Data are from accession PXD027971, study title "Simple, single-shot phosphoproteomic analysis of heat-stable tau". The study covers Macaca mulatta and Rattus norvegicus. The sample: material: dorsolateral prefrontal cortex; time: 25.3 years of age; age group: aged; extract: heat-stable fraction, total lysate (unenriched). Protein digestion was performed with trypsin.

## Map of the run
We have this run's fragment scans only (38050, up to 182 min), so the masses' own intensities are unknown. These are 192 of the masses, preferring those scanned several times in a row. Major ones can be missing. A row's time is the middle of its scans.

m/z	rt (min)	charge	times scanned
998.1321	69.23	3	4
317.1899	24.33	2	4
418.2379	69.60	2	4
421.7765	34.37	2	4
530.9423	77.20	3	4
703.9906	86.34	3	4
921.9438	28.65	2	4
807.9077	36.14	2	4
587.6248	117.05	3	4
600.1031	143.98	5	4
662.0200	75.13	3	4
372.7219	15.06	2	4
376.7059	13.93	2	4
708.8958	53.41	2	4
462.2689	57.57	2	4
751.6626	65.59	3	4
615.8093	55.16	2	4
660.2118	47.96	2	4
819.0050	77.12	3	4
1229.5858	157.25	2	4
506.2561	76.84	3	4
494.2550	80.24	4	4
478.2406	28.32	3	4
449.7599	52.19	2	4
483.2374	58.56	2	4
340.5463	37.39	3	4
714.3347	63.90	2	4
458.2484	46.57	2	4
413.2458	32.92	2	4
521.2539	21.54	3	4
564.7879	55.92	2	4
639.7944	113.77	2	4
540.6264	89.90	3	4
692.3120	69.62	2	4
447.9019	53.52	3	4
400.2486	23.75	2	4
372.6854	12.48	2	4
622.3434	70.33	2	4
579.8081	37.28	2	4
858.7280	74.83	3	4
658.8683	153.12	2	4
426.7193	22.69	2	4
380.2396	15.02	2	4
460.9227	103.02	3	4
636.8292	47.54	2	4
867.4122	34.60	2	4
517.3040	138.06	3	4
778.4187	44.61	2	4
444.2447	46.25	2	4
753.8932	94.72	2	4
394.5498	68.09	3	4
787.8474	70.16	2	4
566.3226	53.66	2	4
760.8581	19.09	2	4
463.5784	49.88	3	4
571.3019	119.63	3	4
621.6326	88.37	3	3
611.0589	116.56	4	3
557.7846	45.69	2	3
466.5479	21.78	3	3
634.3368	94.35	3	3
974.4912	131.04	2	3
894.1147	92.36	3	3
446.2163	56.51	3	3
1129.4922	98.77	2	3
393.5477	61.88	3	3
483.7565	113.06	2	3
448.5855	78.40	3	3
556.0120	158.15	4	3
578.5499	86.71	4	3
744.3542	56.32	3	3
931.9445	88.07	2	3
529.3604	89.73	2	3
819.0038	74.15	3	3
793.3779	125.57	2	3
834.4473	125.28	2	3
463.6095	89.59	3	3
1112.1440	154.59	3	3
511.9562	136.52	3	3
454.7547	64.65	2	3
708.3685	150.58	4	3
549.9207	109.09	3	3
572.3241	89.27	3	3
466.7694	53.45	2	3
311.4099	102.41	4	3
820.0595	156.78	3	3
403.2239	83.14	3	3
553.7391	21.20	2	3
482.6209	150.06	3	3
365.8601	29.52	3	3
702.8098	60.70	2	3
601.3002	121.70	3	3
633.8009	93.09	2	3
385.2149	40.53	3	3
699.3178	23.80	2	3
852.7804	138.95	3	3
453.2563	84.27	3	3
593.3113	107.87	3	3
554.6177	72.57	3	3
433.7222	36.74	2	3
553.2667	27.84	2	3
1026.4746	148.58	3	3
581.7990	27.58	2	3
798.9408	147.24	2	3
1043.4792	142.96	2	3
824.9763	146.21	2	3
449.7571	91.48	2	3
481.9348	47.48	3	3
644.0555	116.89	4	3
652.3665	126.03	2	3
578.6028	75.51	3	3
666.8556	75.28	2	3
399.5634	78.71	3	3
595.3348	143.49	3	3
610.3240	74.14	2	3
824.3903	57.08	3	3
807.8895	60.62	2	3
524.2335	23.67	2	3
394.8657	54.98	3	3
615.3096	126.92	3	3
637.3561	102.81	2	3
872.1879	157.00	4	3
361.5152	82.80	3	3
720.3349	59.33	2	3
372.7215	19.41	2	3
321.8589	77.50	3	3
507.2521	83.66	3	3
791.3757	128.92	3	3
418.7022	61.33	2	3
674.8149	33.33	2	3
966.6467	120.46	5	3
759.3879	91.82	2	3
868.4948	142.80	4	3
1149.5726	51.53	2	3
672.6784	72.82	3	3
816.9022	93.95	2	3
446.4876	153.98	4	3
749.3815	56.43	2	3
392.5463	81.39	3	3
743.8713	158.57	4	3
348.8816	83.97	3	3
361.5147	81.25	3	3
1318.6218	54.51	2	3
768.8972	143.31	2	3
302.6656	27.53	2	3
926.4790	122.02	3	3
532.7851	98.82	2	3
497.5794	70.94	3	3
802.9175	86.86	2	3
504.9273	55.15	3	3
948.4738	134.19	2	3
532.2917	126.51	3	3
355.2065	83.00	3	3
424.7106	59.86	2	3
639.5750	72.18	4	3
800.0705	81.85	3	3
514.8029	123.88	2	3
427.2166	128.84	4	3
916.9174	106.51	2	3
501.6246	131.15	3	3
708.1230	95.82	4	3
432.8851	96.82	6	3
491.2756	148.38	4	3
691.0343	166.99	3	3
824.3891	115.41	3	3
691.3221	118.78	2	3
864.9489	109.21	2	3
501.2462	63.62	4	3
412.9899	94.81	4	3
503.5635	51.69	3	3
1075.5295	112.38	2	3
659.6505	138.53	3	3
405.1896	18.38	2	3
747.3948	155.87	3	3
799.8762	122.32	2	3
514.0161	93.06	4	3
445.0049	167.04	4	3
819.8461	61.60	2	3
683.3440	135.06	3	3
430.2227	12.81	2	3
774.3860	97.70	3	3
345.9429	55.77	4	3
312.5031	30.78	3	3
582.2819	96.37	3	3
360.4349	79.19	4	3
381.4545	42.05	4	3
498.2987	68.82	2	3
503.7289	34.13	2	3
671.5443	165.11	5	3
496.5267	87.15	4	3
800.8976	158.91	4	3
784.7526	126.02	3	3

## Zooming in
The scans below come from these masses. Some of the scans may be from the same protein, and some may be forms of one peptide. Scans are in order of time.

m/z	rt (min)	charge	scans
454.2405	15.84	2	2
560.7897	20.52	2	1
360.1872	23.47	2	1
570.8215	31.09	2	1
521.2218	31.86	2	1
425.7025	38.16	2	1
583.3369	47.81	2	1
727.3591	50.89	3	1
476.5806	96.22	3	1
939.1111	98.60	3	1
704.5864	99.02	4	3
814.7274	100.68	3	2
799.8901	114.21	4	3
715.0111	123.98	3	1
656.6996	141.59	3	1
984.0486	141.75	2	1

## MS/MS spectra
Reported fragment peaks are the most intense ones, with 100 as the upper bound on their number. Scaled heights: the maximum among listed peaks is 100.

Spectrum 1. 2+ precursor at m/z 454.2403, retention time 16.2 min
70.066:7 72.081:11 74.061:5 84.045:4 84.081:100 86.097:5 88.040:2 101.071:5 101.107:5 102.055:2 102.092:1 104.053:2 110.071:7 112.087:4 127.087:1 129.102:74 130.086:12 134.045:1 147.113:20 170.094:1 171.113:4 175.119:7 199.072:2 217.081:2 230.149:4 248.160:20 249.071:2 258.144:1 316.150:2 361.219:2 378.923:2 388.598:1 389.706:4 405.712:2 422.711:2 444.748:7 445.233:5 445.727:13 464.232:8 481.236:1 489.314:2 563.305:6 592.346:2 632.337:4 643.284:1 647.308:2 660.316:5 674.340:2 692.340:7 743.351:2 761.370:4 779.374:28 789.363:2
Best hit: KSEVSETK
Assignment confidence: 0.99
Assigned peaks:
- y1, 147.113
- y2, 248.160
- y4, 464.232
- y5, 563.305
- y6, 692.340
- y7, 779.374
- b6, 660.316
- b7, 761.370
- y1-H2O, 129.102
- y1-NH3, 130.086
- y2-H2O, 230.149
- y6-H2O, 674.340
- b6-NH3, 643.284
- b7-H2O, 743.351
- a1, 101.107
- precursor-H2O 2+, 445.233
- precursor-NH3 2+, 445.727
- SEV internal, 316.150
- imm. V, 72.081
- imm. T, 74.061
- imm. E-H2O, 84.045
- imm. K-NH3, 84.081
- imm. E, 102.055

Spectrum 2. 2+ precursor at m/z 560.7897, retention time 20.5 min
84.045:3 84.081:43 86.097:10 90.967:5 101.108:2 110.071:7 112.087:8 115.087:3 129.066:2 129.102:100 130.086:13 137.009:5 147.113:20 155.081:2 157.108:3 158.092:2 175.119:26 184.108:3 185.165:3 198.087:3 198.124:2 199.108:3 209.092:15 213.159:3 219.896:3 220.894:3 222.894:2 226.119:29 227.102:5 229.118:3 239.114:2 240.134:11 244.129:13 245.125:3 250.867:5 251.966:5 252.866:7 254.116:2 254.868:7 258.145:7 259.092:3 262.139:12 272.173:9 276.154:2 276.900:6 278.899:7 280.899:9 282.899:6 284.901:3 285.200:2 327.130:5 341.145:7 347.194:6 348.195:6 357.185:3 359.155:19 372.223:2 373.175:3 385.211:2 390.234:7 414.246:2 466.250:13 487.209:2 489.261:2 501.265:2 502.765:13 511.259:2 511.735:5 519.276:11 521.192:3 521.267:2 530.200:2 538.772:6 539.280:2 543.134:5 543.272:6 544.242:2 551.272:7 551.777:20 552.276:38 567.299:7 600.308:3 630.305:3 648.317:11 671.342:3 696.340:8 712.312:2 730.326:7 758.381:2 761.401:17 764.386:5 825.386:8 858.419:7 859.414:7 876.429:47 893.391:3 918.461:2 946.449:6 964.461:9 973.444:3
Best hit: RAEATAASTSR
Assignment confidence: 0.99
Assigned peaks:
- y1, 175.119
- y5, 521.267
- y8, 764.386
- y10, 964.461
- b3, 357.185
- b6, 600.308
- b7, 671.342
- b8, 758.381
- b9, 859.414
- b10, 946.449
- y1-H2O, 157.108
- y1-NH3, 158.092
- y2-NH3, 245.125
- b5-H2O, 511.259
- a10, 918.461
- precursor-H2O 2+, 551.777
- precursor-NH3 2+, 552.276
- imm. E-H2O, 84.045
- imm. R-NH3, 112.087
Further peaks fit a co-eluting peptide: DKDLEEKDK (2+), giving y1 147.113, b2 244.129, y2 262.139, b3 359.155, y3 390.234, y4 519.276, y5 648.317, y6 761.401, b7 858.419, y7 876.429, b8 973.444

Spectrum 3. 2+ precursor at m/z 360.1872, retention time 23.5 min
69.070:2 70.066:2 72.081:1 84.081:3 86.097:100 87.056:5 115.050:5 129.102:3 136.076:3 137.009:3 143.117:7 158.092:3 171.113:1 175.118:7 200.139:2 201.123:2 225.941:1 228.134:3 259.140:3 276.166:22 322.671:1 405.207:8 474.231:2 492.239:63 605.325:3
Best hit: GGISETR
Assignment confidence: 0.99
Assigned peaks:
- y1, 175.118
- y2, 276.166
- y3, 405.207
- y4, 492.239
- y5, 605.325
- b2, 115.050
- b3, 228.134
- y1-NH3, 158.092
- y2-NH3, 259.140
- y4-H2O, 474.231
- y6-H2O 2+, 322.671
- a2, 87.056
- a3, 200.139
- GI-CO internal, 143.117
- GI internal, 171.113
- IS internal, 201.123
- imm. L/I, 86.097

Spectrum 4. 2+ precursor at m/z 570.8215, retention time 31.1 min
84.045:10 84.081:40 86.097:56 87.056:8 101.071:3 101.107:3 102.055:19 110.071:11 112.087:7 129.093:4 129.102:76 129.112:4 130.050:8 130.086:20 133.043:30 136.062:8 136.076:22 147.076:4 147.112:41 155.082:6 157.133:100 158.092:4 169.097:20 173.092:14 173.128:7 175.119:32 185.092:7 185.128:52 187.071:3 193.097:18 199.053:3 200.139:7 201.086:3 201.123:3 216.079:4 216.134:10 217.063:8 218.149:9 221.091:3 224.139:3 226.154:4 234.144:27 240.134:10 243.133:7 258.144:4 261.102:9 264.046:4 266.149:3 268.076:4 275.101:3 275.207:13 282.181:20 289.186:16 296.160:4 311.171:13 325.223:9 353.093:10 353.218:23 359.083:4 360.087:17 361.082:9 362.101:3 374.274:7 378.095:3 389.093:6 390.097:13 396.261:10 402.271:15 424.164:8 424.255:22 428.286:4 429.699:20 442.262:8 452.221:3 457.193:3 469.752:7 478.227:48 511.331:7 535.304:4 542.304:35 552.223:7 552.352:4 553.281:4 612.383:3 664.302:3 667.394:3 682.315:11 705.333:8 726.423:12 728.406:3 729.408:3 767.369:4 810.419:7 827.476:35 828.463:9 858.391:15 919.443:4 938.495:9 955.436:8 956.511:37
Best hit: ALETNTHVKK
Assignment confidence: 0.99
Assigned peaks:
- y1, 147.112
- y2, 275.207
- y3, 374.274
- y4, 511.331
- y5, 612.383
- y6, 726.423
- y7, 827.476
- y8, 956.511
- y9 2+, 535.304
- b2, 185.128
- b7, 767.369
- y1-H2O, 129.102
- y1-NH3, 130.086
- y8-H2O, 938.495
- y8-H2O 2+, 469.752
- b3-H2O, 296.160
- a2, 157.133
- NTHV internal, 452.221
- imm. E-H2O, 84.045
- imm. K-NH3, 84.081
- imm. L/I, 86.097
- imm. N, 87.056
- imm. K, 101.107
- imm. E, 102.055
- imm. H, 110.071

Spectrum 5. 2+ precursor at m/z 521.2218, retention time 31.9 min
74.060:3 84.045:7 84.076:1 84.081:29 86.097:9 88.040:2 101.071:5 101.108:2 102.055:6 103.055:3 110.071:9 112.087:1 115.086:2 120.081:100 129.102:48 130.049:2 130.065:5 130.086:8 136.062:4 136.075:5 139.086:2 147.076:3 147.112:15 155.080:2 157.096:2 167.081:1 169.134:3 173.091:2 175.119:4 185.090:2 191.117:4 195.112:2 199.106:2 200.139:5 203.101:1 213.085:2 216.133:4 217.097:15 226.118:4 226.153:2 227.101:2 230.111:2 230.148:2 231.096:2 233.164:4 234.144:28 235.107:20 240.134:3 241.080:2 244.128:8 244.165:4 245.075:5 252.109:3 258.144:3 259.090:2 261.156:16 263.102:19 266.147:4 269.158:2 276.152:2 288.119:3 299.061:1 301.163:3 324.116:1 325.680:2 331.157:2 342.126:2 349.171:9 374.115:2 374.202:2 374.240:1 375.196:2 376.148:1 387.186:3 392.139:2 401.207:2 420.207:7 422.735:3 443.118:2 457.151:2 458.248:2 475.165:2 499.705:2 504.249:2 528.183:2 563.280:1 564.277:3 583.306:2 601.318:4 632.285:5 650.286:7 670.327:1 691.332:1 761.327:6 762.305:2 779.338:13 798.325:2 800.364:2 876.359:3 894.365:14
Best hit: FDEETAN[+0.9840]SK
Assignment confidence: 0.99
Assigned peaks:
- y1, 147.112
- y2, 234.144
- y3, 349.171
- y4, 420.207
- y7, 779.338
- y8, 894.365
- b2, 263.102
- y1-H2O, 129.102
- y1-NH3, 130.086
- y2-H2O, 216.133
- y3-H2O, 331.157
- y6-H2O, 632.285
- y7-H2O, 761.327
- y7-NH3, 762.305
- y8-H2O, 876.359
- a2, 235.107
- TA-H2O internal, 155.080
- TA internal, 173.091
- ET-CO internal, 203.101
- ET-H2O internal, 213.085
- ET internal, 231.096
- EE-H2O internal, 241.080
- DE internal, 245.075
- EE internal, 259.090
- TAN[+0.9840] internal, 288.119
- DEE internal, 374.115
- DEET internal, 475.165
- imm. T, 74.060
- imm. E-H2O, 84.045
- imm. K-NH3, 84.081
- imm. D, 88.040
- imm. K, 101.108
- imm. E, 102.055
- imm. F, 120.081

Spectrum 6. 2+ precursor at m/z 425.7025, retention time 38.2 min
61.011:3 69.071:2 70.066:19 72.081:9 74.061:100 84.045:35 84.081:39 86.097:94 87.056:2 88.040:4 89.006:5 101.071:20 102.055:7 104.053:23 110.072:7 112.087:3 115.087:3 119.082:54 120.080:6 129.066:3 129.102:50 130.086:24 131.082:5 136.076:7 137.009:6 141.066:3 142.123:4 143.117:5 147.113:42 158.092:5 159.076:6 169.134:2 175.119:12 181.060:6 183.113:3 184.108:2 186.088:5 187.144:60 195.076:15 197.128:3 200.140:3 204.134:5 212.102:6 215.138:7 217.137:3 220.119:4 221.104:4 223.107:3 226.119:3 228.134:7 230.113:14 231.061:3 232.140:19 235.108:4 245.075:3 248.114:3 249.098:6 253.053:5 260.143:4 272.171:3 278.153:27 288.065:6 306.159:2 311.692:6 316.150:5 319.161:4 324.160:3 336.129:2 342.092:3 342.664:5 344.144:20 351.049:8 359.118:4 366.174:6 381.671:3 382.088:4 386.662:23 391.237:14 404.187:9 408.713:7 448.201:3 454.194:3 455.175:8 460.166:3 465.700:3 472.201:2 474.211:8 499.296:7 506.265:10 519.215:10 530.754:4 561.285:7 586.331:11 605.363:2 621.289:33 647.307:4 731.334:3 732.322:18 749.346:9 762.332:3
Best hit: TQDDLMK
Assignment confidence: 0.99
Assigned peaks:
- y1, 147.113
- y2, 278.153
- y3, 391.237
- y4, 506.265
- y5, 621.289
- y6, 749.346
- b2, 230.113
- b4, 460.166
- y1-H2O, 129.102
- y1-NH3, 130.086
- y2-H2O, 260.143
- y6-H2O, 731.334
- y6-NH3, 732.322
- y6-H2O 2+, 366.174
- b2-H2O, 212.102
- a1, 74.061
- DDL internal, 344.144
- QDD internal, 359.118
- QDDL internal, 472.201
- imm. Q-NH3, 84.045
- imm. K-NH3, 84.081
- imm. L/I, 86.097
- imm. D, 88.040
- imm. Q, 101.071
- imm. M, 104.053
Further peaks fit a co-eluting peptide: TIINADKDGDGR (3+), giving y1 175.119, b2 215.138, y2 232.140, y4 404.187, y5 519.215, y6 647.307, y7 762.332

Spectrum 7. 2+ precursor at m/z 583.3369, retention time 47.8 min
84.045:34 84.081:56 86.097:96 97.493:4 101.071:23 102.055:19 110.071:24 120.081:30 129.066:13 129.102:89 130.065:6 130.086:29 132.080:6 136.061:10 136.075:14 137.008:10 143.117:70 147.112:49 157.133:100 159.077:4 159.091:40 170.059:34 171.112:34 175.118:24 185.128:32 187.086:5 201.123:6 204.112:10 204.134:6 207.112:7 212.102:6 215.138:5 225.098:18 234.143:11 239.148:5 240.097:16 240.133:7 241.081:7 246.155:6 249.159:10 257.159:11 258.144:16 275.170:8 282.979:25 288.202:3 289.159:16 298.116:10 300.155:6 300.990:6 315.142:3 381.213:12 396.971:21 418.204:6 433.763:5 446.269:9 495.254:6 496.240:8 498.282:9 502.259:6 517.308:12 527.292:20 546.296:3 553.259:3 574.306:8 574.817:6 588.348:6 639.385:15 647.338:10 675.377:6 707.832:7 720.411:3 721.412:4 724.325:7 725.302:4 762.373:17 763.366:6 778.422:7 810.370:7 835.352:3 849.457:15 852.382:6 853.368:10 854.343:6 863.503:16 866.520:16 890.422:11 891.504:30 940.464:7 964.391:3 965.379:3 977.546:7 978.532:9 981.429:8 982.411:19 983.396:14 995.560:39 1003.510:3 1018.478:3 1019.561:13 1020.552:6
Best hit: AVEARPPGLQK
Assignment confidence: 0.99
Assigned peaks:
- y1, 147.112
- y2, 275.170
- y6, 639.385
- y8, 866.520
- y8 2+, 433.763
- y9, 995.560
- y9 2+, 498.282
- b2, 171.112
- b3, 300.155
- b5, 527.292
- b8, 778.422
- b9, 891.504
- b10, 1019.561
- y1-H2O, 129.102
- y1-NH3, 130.086
- y2-H2O, 257.159
- y2-NH3, 258.144
- y9-H2O, 977.546
- y9-NH3, 978.532
- a2, 143.117
- a9, 863.503
- imm. E-H2O, 84.045
- imm. K-NH3, 84.081
- imm. L/I, 86.097
- imm. Q, 101.071
- imm. E, 102.055
Further peaks fit a co-eluting peptide: WQQQGDLQDTKENR (3+), giving y1 175.118, y2 289.159, b2 315.142, y3 418.204, y4 546.296, y6 762.373, y8 1003.510

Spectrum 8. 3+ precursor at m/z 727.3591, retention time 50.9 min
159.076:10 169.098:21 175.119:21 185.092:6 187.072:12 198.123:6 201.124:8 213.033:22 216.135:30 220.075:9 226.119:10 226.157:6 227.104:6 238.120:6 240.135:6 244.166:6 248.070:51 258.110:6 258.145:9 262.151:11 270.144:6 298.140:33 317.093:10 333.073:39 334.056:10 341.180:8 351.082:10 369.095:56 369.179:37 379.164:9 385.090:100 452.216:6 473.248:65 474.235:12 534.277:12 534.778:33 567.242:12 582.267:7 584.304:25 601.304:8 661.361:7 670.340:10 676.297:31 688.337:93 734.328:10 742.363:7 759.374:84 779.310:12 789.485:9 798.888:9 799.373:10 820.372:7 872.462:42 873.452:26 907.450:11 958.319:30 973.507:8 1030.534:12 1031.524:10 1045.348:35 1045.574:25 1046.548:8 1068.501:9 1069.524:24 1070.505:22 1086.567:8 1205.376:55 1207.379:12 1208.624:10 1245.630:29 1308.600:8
Best hit: SKPAEAPPEQN[+0.9840]GTLASQPNSR
Assignment confidence: 0.85
Assigned peaks:
- y1, 175.119
- y2, 262.151
- y4, 473.248
- y5, 601.304
- y6, 688.337
- y7, 759.374
- y8, 872.462
- y9, 973.507
- y10, 1030.534
- y15 2+, 798.888
- b2, 216.135
- b6, 584.304
- b7 2+, 341.180
- b9, 907.450
- b13, 1308.600
- b2-H2O, 198.123
- PAE internal, 298.140
- PAEA internal, 369.179
- PPEQ internal, 452.216
- PPEQN[+0.9840] internal, 567.242

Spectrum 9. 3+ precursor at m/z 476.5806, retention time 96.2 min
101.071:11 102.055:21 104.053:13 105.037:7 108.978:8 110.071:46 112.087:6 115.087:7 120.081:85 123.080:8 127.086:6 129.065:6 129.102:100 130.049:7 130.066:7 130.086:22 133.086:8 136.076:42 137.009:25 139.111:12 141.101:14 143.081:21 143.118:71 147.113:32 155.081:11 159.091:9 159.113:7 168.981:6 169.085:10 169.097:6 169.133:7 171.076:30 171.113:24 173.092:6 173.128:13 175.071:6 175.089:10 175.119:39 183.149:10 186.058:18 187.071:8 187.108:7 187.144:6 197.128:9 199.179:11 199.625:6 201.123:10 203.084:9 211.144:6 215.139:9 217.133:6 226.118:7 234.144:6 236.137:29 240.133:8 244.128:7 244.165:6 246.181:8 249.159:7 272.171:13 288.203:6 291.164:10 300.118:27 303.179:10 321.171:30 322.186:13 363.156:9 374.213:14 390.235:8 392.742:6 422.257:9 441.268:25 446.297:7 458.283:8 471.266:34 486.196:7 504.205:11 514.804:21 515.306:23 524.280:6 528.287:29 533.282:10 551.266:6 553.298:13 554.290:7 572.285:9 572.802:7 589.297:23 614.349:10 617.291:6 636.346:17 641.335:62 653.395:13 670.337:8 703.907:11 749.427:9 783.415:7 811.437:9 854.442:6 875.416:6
Best hit: no peptide assigned

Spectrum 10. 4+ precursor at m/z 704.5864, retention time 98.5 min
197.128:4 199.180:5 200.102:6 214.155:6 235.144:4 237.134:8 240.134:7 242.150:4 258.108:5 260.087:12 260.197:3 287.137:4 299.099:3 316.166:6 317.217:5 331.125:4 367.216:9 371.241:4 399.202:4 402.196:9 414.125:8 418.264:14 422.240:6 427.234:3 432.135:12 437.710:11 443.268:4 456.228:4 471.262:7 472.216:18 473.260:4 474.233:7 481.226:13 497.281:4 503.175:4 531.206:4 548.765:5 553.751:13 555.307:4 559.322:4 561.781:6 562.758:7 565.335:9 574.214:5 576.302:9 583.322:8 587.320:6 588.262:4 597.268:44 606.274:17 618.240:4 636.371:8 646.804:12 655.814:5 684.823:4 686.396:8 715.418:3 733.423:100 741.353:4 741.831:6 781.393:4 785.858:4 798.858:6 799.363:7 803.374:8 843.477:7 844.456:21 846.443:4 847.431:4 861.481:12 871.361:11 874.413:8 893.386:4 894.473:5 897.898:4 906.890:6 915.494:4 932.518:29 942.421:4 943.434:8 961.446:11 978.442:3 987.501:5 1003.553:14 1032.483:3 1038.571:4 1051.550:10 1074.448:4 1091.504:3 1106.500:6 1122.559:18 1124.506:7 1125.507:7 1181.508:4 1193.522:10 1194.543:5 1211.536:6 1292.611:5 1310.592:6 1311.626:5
Best hit: HVVHASGDASYSVGDSGDAAAQPAFTGIK
Assignment confidence: 0.99
Assigned peaks:
- y2, 260.197
- y3, 317.217
- y4, 418.264
- y5, 565.335
- y6, 636.371
- y7, 733.423
- y7 2+, 367.216
- y8, 861.481
- y9, 932.518
- y10, 1003.553
- b2, 237.134
- b4, 473.260
- b6 2+, 316.166
- b8, 803.374
- b8 2+, 402.196
- b9, 874.413
- b9 2+, 437.710
- b10, 961.446
- b10 2+, 481.226
- b11, 1124.506
- b11 2+, 562.758
- b12, 1211.536
- b12 2+, 606.274
- b13 2+, 655.814
- b15 2+, 741.831
- b19 2+, 906.890
- y7-H2O, 715.418
- y8-H2O, 843.477
- y8-NH3, 844.456
- y8-H2O 2+, 422.240
- y9-NH3, 915.494
- b10-H2O, 943.434
- b10-H2O 2+, 472.216
- b11-H2O, 1106.500
- b11-H2O 2+, 553.751
- b12-H2O, 1193.522
- b12-H2O 2+, 597.268
- b13-H2O, 1292.611
- b13-H2O 2+, 646.804
- AQ internal, 200.102
- DAA internal, 258.108
- SGD internal, 260.087
- ASGD internal, 331.125
- PAFTG internal, 474.233
- PAFTGI internal, 587.320
- b11 M+1, 1125.507

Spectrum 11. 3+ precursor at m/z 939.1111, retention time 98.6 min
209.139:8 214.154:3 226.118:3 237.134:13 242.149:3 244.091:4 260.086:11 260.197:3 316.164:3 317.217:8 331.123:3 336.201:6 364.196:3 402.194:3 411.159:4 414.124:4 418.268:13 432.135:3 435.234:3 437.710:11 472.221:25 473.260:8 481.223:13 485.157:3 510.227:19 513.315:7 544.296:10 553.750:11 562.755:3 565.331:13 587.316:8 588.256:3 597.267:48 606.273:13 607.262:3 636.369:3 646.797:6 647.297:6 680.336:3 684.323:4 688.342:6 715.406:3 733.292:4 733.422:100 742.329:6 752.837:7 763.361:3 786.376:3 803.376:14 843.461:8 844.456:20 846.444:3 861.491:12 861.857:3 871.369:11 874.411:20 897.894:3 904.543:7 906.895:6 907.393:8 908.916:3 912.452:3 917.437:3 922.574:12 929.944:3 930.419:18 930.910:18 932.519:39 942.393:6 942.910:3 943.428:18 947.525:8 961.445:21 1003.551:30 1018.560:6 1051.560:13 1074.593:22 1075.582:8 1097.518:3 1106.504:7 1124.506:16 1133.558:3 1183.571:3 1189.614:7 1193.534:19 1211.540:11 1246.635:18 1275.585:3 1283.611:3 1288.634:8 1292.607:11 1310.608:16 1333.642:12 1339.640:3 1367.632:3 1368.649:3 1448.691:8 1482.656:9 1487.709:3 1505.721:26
Same neutral mass as scan 10, at another charge and at about the same time. Recurring here: scan 10's y3, y4, y5, y6, y7, y8, y9 and y10.
Best hit: HVVHASGDASYSVGDSGDAAAQPAFTGIK
Assignment confidence: 0.99
Assigned peaks:
- y2, 260.197
- y3, 317.217
- y4, 418.268
- y5, 565.331
- y6, 636.369
- y7, 733.422
- y8, 861.491
- y9, 932.519
- y10, 1003.551
- y11, 1074.593
- y12, 1189.614
- y13, 1246.635
- y15, 1448.691
- y16, 1505.721
- y28 2+, 1339.640
- b2, 237.134
- b3, 336.201
- b4, 473.260
- b5, 544.296
- b6 2+, 316.164
- b7, 688.342
- b8, 803.376
- b8 2+, 402.194
- b9, 874.411
- b9 2+, 437.710
- b10, 961.445
- b10 2+, 481.223
- b11, 1124.506
- b11 2+, 562.755
- b12, 1211.540
- b12 2+, 606.273
- b13, 1310.608
- b14, 1367.632
- b14 2+, 684.323
- b15, 1482.656
- b18 2+, 871.369
- b19 2+, 906.895
- b20 2+, 942.393
- y7-H2O, 715.406
- y8-H2O, 843.461
- y8-NH3, 844.456
- y16-H2O, 1487.709
- b10-H2O, 943.428
- b10-H2O 2+, 472.221
- b11-H2O, 1106.504
- b11-H2O 2+, 553.750
- b12-H2O, 1193.534
- b12-H2O 2+, 597.267
- b13-H2O, 1292.607
- b13-H2O 2+, 646.797
- b19-H2O 2+, 897.894
- a2, 209.139
- QP internal, 226.118
- GDA internal, 244.091
- SGD internal, 260.086
- ASGD internal, 331.123
- PAFTGI internal, 587.316
- b13-H2O 2+ M+1, 647.297
- b19 2+ M+1, 907.393

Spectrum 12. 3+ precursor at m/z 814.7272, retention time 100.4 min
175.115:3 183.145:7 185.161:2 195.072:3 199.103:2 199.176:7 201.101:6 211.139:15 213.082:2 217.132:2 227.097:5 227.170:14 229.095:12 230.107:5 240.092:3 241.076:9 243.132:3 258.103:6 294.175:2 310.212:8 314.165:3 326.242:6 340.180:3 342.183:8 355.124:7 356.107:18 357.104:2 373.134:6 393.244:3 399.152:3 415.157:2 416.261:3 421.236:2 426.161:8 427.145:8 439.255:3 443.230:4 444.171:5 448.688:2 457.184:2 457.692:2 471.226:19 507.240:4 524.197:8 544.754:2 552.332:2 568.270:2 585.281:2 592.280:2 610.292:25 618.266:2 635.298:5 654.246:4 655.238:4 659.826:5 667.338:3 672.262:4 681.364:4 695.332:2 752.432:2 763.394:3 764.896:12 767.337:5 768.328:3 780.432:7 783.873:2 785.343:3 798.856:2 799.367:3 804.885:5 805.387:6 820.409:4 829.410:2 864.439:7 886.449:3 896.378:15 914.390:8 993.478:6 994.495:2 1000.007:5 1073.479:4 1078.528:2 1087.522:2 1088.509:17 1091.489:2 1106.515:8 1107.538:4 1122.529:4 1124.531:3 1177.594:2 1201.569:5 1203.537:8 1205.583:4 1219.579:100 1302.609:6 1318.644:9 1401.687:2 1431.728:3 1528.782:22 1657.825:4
Best hit: QEDAPMIEPLVPEETKQSSGEK
Assignment confidence: 0.99
Assigned peaks:
- y5, 507.240
- y6, 635.298
- y7, 763.394
- y8, 864.439
- y9, 993.478
- y10, 1122.529
- y11, 1219.579
- y11 2+, 610.292
- y12, 1318.644
- y12 2+, 659.826
- y13, 1431.728
- y14, 1528.782
- y14 2+, 764.896
- y15, 1657.825
- y15 2+, 829.410
- y18 2+, 1000.007
- b3, 373.134
- b4, 444.171
- b6, 672.262
- b7, 785.343
- b8, 914.390
- b10, 1124.531
- y6-NH3, 618.266
- y11-H2O, 1201.569
- y15-H2O 2+, 820.409
- b3-H2O, 355.124
- b3-NH3, 356.107
- b4-H2O, 426.161
- b4-NH3, 427.145
- b5-NH3, 524.197
- b6-NH3, 655.238
- b7-H2O, 767.337
- b7-NH3, 768.328
- b8-H2O, 896.378
- b10-H2O, 1106.515
- b11-H2O, 1205.583
- IE internal, 243.132
- PLV internal, 310.212
- PMI internal, 342.183
- EPLV internal, 439.255
- PMIE internal, 471.226
- PMIEPL internal, 681.364

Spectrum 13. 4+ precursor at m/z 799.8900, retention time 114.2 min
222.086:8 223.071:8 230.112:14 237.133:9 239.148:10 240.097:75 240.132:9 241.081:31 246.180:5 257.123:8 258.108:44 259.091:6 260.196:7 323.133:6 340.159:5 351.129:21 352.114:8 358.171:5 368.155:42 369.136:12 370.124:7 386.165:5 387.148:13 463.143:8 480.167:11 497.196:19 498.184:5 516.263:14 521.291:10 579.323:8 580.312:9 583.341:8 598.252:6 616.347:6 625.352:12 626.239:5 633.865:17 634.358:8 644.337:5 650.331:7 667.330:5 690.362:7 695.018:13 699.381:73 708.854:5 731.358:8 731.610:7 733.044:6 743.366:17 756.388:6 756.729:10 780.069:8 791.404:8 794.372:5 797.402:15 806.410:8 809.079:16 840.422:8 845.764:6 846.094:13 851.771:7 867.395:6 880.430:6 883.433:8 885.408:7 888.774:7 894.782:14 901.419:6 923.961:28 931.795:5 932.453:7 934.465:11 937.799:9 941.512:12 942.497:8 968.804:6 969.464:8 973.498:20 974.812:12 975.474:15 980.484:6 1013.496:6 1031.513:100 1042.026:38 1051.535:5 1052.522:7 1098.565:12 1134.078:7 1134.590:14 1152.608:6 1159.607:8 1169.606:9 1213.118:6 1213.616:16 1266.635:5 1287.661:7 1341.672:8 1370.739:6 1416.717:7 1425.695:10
Best hit: EQQEEQSAAIHVSETLEQKPHFESSTVK
Assignment confidence: 0.99
Assigned peaks:
- y2, 246.180
- y5, 521.291
- y6, 650.331
- y7, 797.402
- y8, 934.465
- y9, 1031.513
- y9 2+, 516.263
- y10, 1159.607
- y10 2+, 580.312
- y11, 1287.661
- y11 2+, 644.337
- y12, 1416.717
- y12 2+, 708.854
- y15 2+, 880.430
- y16 2+, 923.961
- y17 2+, 973.498
- y18 2+, 1042.026
- y18 3+, 695.018
- y19 2+, 1098.565
- y20 2+, 1134.078
- y20 3+, 756.388
- y21 2+, 1169.606
- y21 3+, 780.069
- y22 2+, 1213.118
- y22 3+, 809.079
- y23 3+, 851.771
- y24 2+, 1341.672
- y24 3+, 894.782
- y25 3+, 937.799
- y26 3+, 980.484
- b2, 258.108
- b3, 386.165
- y9-H2O, 1013.496
- b2-H2O, 240.097
- b2-NH3, 241.081
- b3-H2O, 368.155
- b3-NH3, 369.136
- b4-H2O, 497.196
- b4-NH3, 498.184
- b5-H2O, 626.239
- a2, 230.112
- a3, 358.171
- HV internal, 237.133
- QQ internal, 257.123
- EE internal, 259.091
- QEE internal, 387.148
- y20 3+ M+1, 756.729
- y20 2+ M+1, 1134.590
- y22 2+ M+1, 1213.616

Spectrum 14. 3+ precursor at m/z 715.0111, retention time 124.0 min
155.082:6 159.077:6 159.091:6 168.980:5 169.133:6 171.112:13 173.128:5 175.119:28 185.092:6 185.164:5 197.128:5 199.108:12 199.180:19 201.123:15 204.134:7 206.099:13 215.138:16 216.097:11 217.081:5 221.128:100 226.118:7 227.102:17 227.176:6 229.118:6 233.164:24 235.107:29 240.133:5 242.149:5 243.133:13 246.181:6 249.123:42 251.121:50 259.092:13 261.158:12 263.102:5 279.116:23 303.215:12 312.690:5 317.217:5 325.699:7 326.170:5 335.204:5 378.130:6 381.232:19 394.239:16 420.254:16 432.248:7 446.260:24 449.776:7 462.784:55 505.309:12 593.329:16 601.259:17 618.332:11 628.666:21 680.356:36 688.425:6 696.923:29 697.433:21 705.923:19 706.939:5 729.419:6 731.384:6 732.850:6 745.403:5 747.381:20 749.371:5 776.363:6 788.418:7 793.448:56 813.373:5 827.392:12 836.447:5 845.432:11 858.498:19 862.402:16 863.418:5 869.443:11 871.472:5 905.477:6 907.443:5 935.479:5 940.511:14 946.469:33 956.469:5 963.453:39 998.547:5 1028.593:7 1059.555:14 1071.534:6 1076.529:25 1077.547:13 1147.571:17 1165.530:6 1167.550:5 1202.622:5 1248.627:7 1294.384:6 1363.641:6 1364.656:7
Best hit: TFLETSTDTAITN[+0.9840]EWEKR
Assignment confidence: 0.99
Assigned peaks:
- y1, 175.119
- y2, 303.215
- y3, 432.248
- y4, 618.332
- y5, 747.381
- y6, 862.402
- y7, 963.453
- y8, 1076.529
- y9, 1147.571
- y10, 1248.627
- y11, 1363.641
- y12 2+, 732.850
- y13 2+, 776.363
- b2, 249.123
- a2, 221.128
- imm. W, 159.091

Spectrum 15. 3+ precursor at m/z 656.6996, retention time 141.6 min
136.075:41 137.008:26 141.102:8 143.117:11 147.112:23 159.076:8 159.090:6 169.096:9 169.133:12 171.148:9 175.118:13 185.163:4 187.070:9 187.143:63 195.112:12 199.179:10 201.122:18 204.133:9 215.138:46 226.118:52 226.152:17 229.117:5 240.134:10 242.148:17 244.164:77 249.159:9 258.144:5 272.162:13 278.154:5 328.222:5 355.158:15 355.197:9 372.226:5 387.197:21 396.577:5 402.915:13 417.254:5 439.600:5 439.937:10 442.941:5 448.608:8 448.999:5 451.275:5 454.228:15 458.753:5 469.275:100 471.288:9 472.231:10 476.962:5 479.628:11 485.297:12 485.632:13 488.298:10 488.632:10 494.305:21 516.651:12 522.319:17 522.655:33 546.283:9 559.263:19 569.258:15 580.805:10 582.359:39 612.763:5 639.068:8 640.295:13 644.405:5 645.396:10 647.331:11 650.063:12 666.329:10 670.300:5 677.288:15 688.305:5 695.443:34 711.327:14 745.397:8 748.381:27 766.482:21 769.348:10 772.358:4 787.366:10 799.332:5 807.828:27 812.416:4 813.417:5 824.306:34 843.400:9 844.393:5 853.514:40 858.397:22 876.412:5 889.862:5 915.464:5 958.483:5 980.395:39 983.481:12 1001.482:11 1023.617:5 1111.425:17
Best hit: TILQGSGEGTGLSALLPQPK picked at isotope +1
Assignment confidence: 0.99
Assigned peaks:
- y1, 147.112
- y2, 244.164
- y3, 372.226
- y4, 469.275
- y5, 582.359
- y6, 695.443
- y7, 766.482
- y8, 853.514
- y10, 1023.617
- b2, 215.138
- b3, 328.222
- b11, 1001.482
- y2-H2O, 226.152
- y3-NH3, 355.197
- b11-H2O, 983.481
- a2, 187.143
- GLS-H2O internal, 240.134
- GLS internal, 258.144
- TGL internal, 272.162

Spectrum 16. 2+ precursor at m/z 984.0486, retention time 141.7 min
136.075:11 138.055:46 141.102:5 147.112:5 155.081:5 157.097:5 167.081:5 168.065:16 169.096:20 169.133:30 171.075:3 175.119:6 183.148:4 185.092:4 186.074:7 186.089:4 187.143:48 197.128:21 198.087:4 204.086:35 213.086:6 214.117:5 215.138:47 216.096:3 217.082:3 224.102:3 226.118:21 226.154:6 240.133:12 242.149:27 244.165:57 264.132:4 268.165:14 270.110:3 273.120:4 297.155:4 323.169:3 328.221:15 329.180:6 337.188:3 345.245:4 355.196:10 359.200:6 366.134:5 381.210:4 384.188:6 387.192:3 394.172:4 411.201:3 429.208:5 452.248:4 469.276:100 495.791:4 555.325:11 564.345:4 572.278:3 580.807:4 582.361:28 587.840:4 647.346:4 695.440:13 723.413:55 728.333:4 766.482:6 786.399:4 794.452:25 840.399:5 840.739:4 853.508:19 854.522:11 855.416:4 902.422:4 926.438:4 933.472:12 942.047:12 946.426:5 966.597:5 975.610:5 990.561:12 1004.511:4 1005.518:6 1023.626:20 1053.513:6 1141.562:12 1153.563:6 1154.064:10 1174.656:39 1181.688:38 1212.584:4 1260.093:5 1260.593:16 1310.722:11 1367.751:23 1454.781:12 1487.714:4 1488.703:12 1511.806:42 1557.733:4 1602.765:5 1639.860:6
Best hit: TILQGSGEGTGLSALLPQPK
Assignment confidence: 0.99
Assigned peaks:
- y1, 147.112
- y2, 244.165
- y4, 469.276
- y5, 582.361
- y6, 695.440
- y7, 766.482
- y8, 853.508
- y9, 966.597
- y10, 1023.626
- y12, 1181.688
- y13, 1310.722
- y14, 1367.751
- y15, 1454.781
- y16, 1511.806
- y17, 1639.860
- b2, 215.138
- b3, 328.221
- b8, 786.399
- y2-H2O, 226.154
- y3-NH3, 355.196
- y4-NH3, 452.248
- y13-NH3 2+, 647.346
- b2-H2O, 197.128
- a2, 187.143
- GTG-H2O internal, 198.087
- GTG internal, 216.096
- PQ internal, 226.118
- LQ internal, 242.149
- QGS internal, 273.120
- PQP internal, 323.169
- GTGL internal, 329.180

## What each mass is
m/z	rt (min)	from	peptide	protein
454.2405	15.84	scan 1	KSEVSETK	MAP7D1
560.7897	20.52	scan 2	RAEATAASTSR	Synaptosomal-associated protein 29 (A0A8J8XR51)
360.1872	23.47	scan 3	GGISETR	4.1B (A0A8J8YRG2)
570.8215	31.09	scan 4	ALETNTHVKK	TMOD2
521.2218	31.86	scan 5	FDEETAN[+0.9840]SK	TMOD2
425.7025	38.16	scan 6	TQDDLMK	4.1B (A0A8J8YRG2)
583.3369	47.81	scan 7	AVEARPPGLQK	MAP7D1
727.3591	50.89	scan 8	SKPAEAPPEQN[+0.9840]GTLASQPNSR	Synaptosomal-associated protein 29 (A0A8J8XR51)
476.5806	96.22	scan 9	unlabelled	-
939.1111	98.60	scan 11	HVVHASGDASYSVGDSGDAAAQPAFTGIK	4.1B (A0A8J8YRG2)
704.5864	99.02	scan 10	HVVHASGDASYSVGDSGDAAAQPAFTGIK	4.1B (A0A8J8YRG2)
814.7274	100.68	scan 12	QEDAPMIEPLVPEETKQSSGEK	4.1B (A0A8J8YRG2)
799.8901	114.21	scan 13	EQQEEQSAAIHVSETLEQKPHFESSTVK	4.1B (A0A8J8YRG2)
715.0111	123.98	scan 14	TFLETSTDTAITN[+0.9840]EWEKR	4.1B (A0A8J8YRG2)
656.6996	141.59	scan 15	TILQGSGEGTGLSALLPQPK picked at isotope +1	PRCC
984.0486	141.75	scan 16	TILQGSGEGTGLSALLPQPK	PRCC

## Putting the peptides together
- Scans 1 and 7: 2 peptides of MAP7 domain containing 1 (MAP7D1, A0A5F7Z8M9). These scans cover residues 721-728 and 748-758 of its 841 residues.
- Scans 2 and 8: 2 peptides of Synaptosomal-associated protein 29 (EGK_02822, A0A8J8XR51). These scans cover residues 52-62 and 125-145 of its 258 residues.
- Scans 3, 6, 10, 11, 12, 13 and 14: 6 peptides of 4.1B (EGK_09544, A0A8J8YRG2). These scans cover residues 724-730, 741-758, 770-791, 862-890, 925-952 and 1028-1034 of its 1087 residues.
- Scans 4 and 5: 2 peptides of Tropomodulin 2 (TMOD2, A0A1D5QAZ4). These scans cover residues 149-157 and 221-230 of its 359 residues.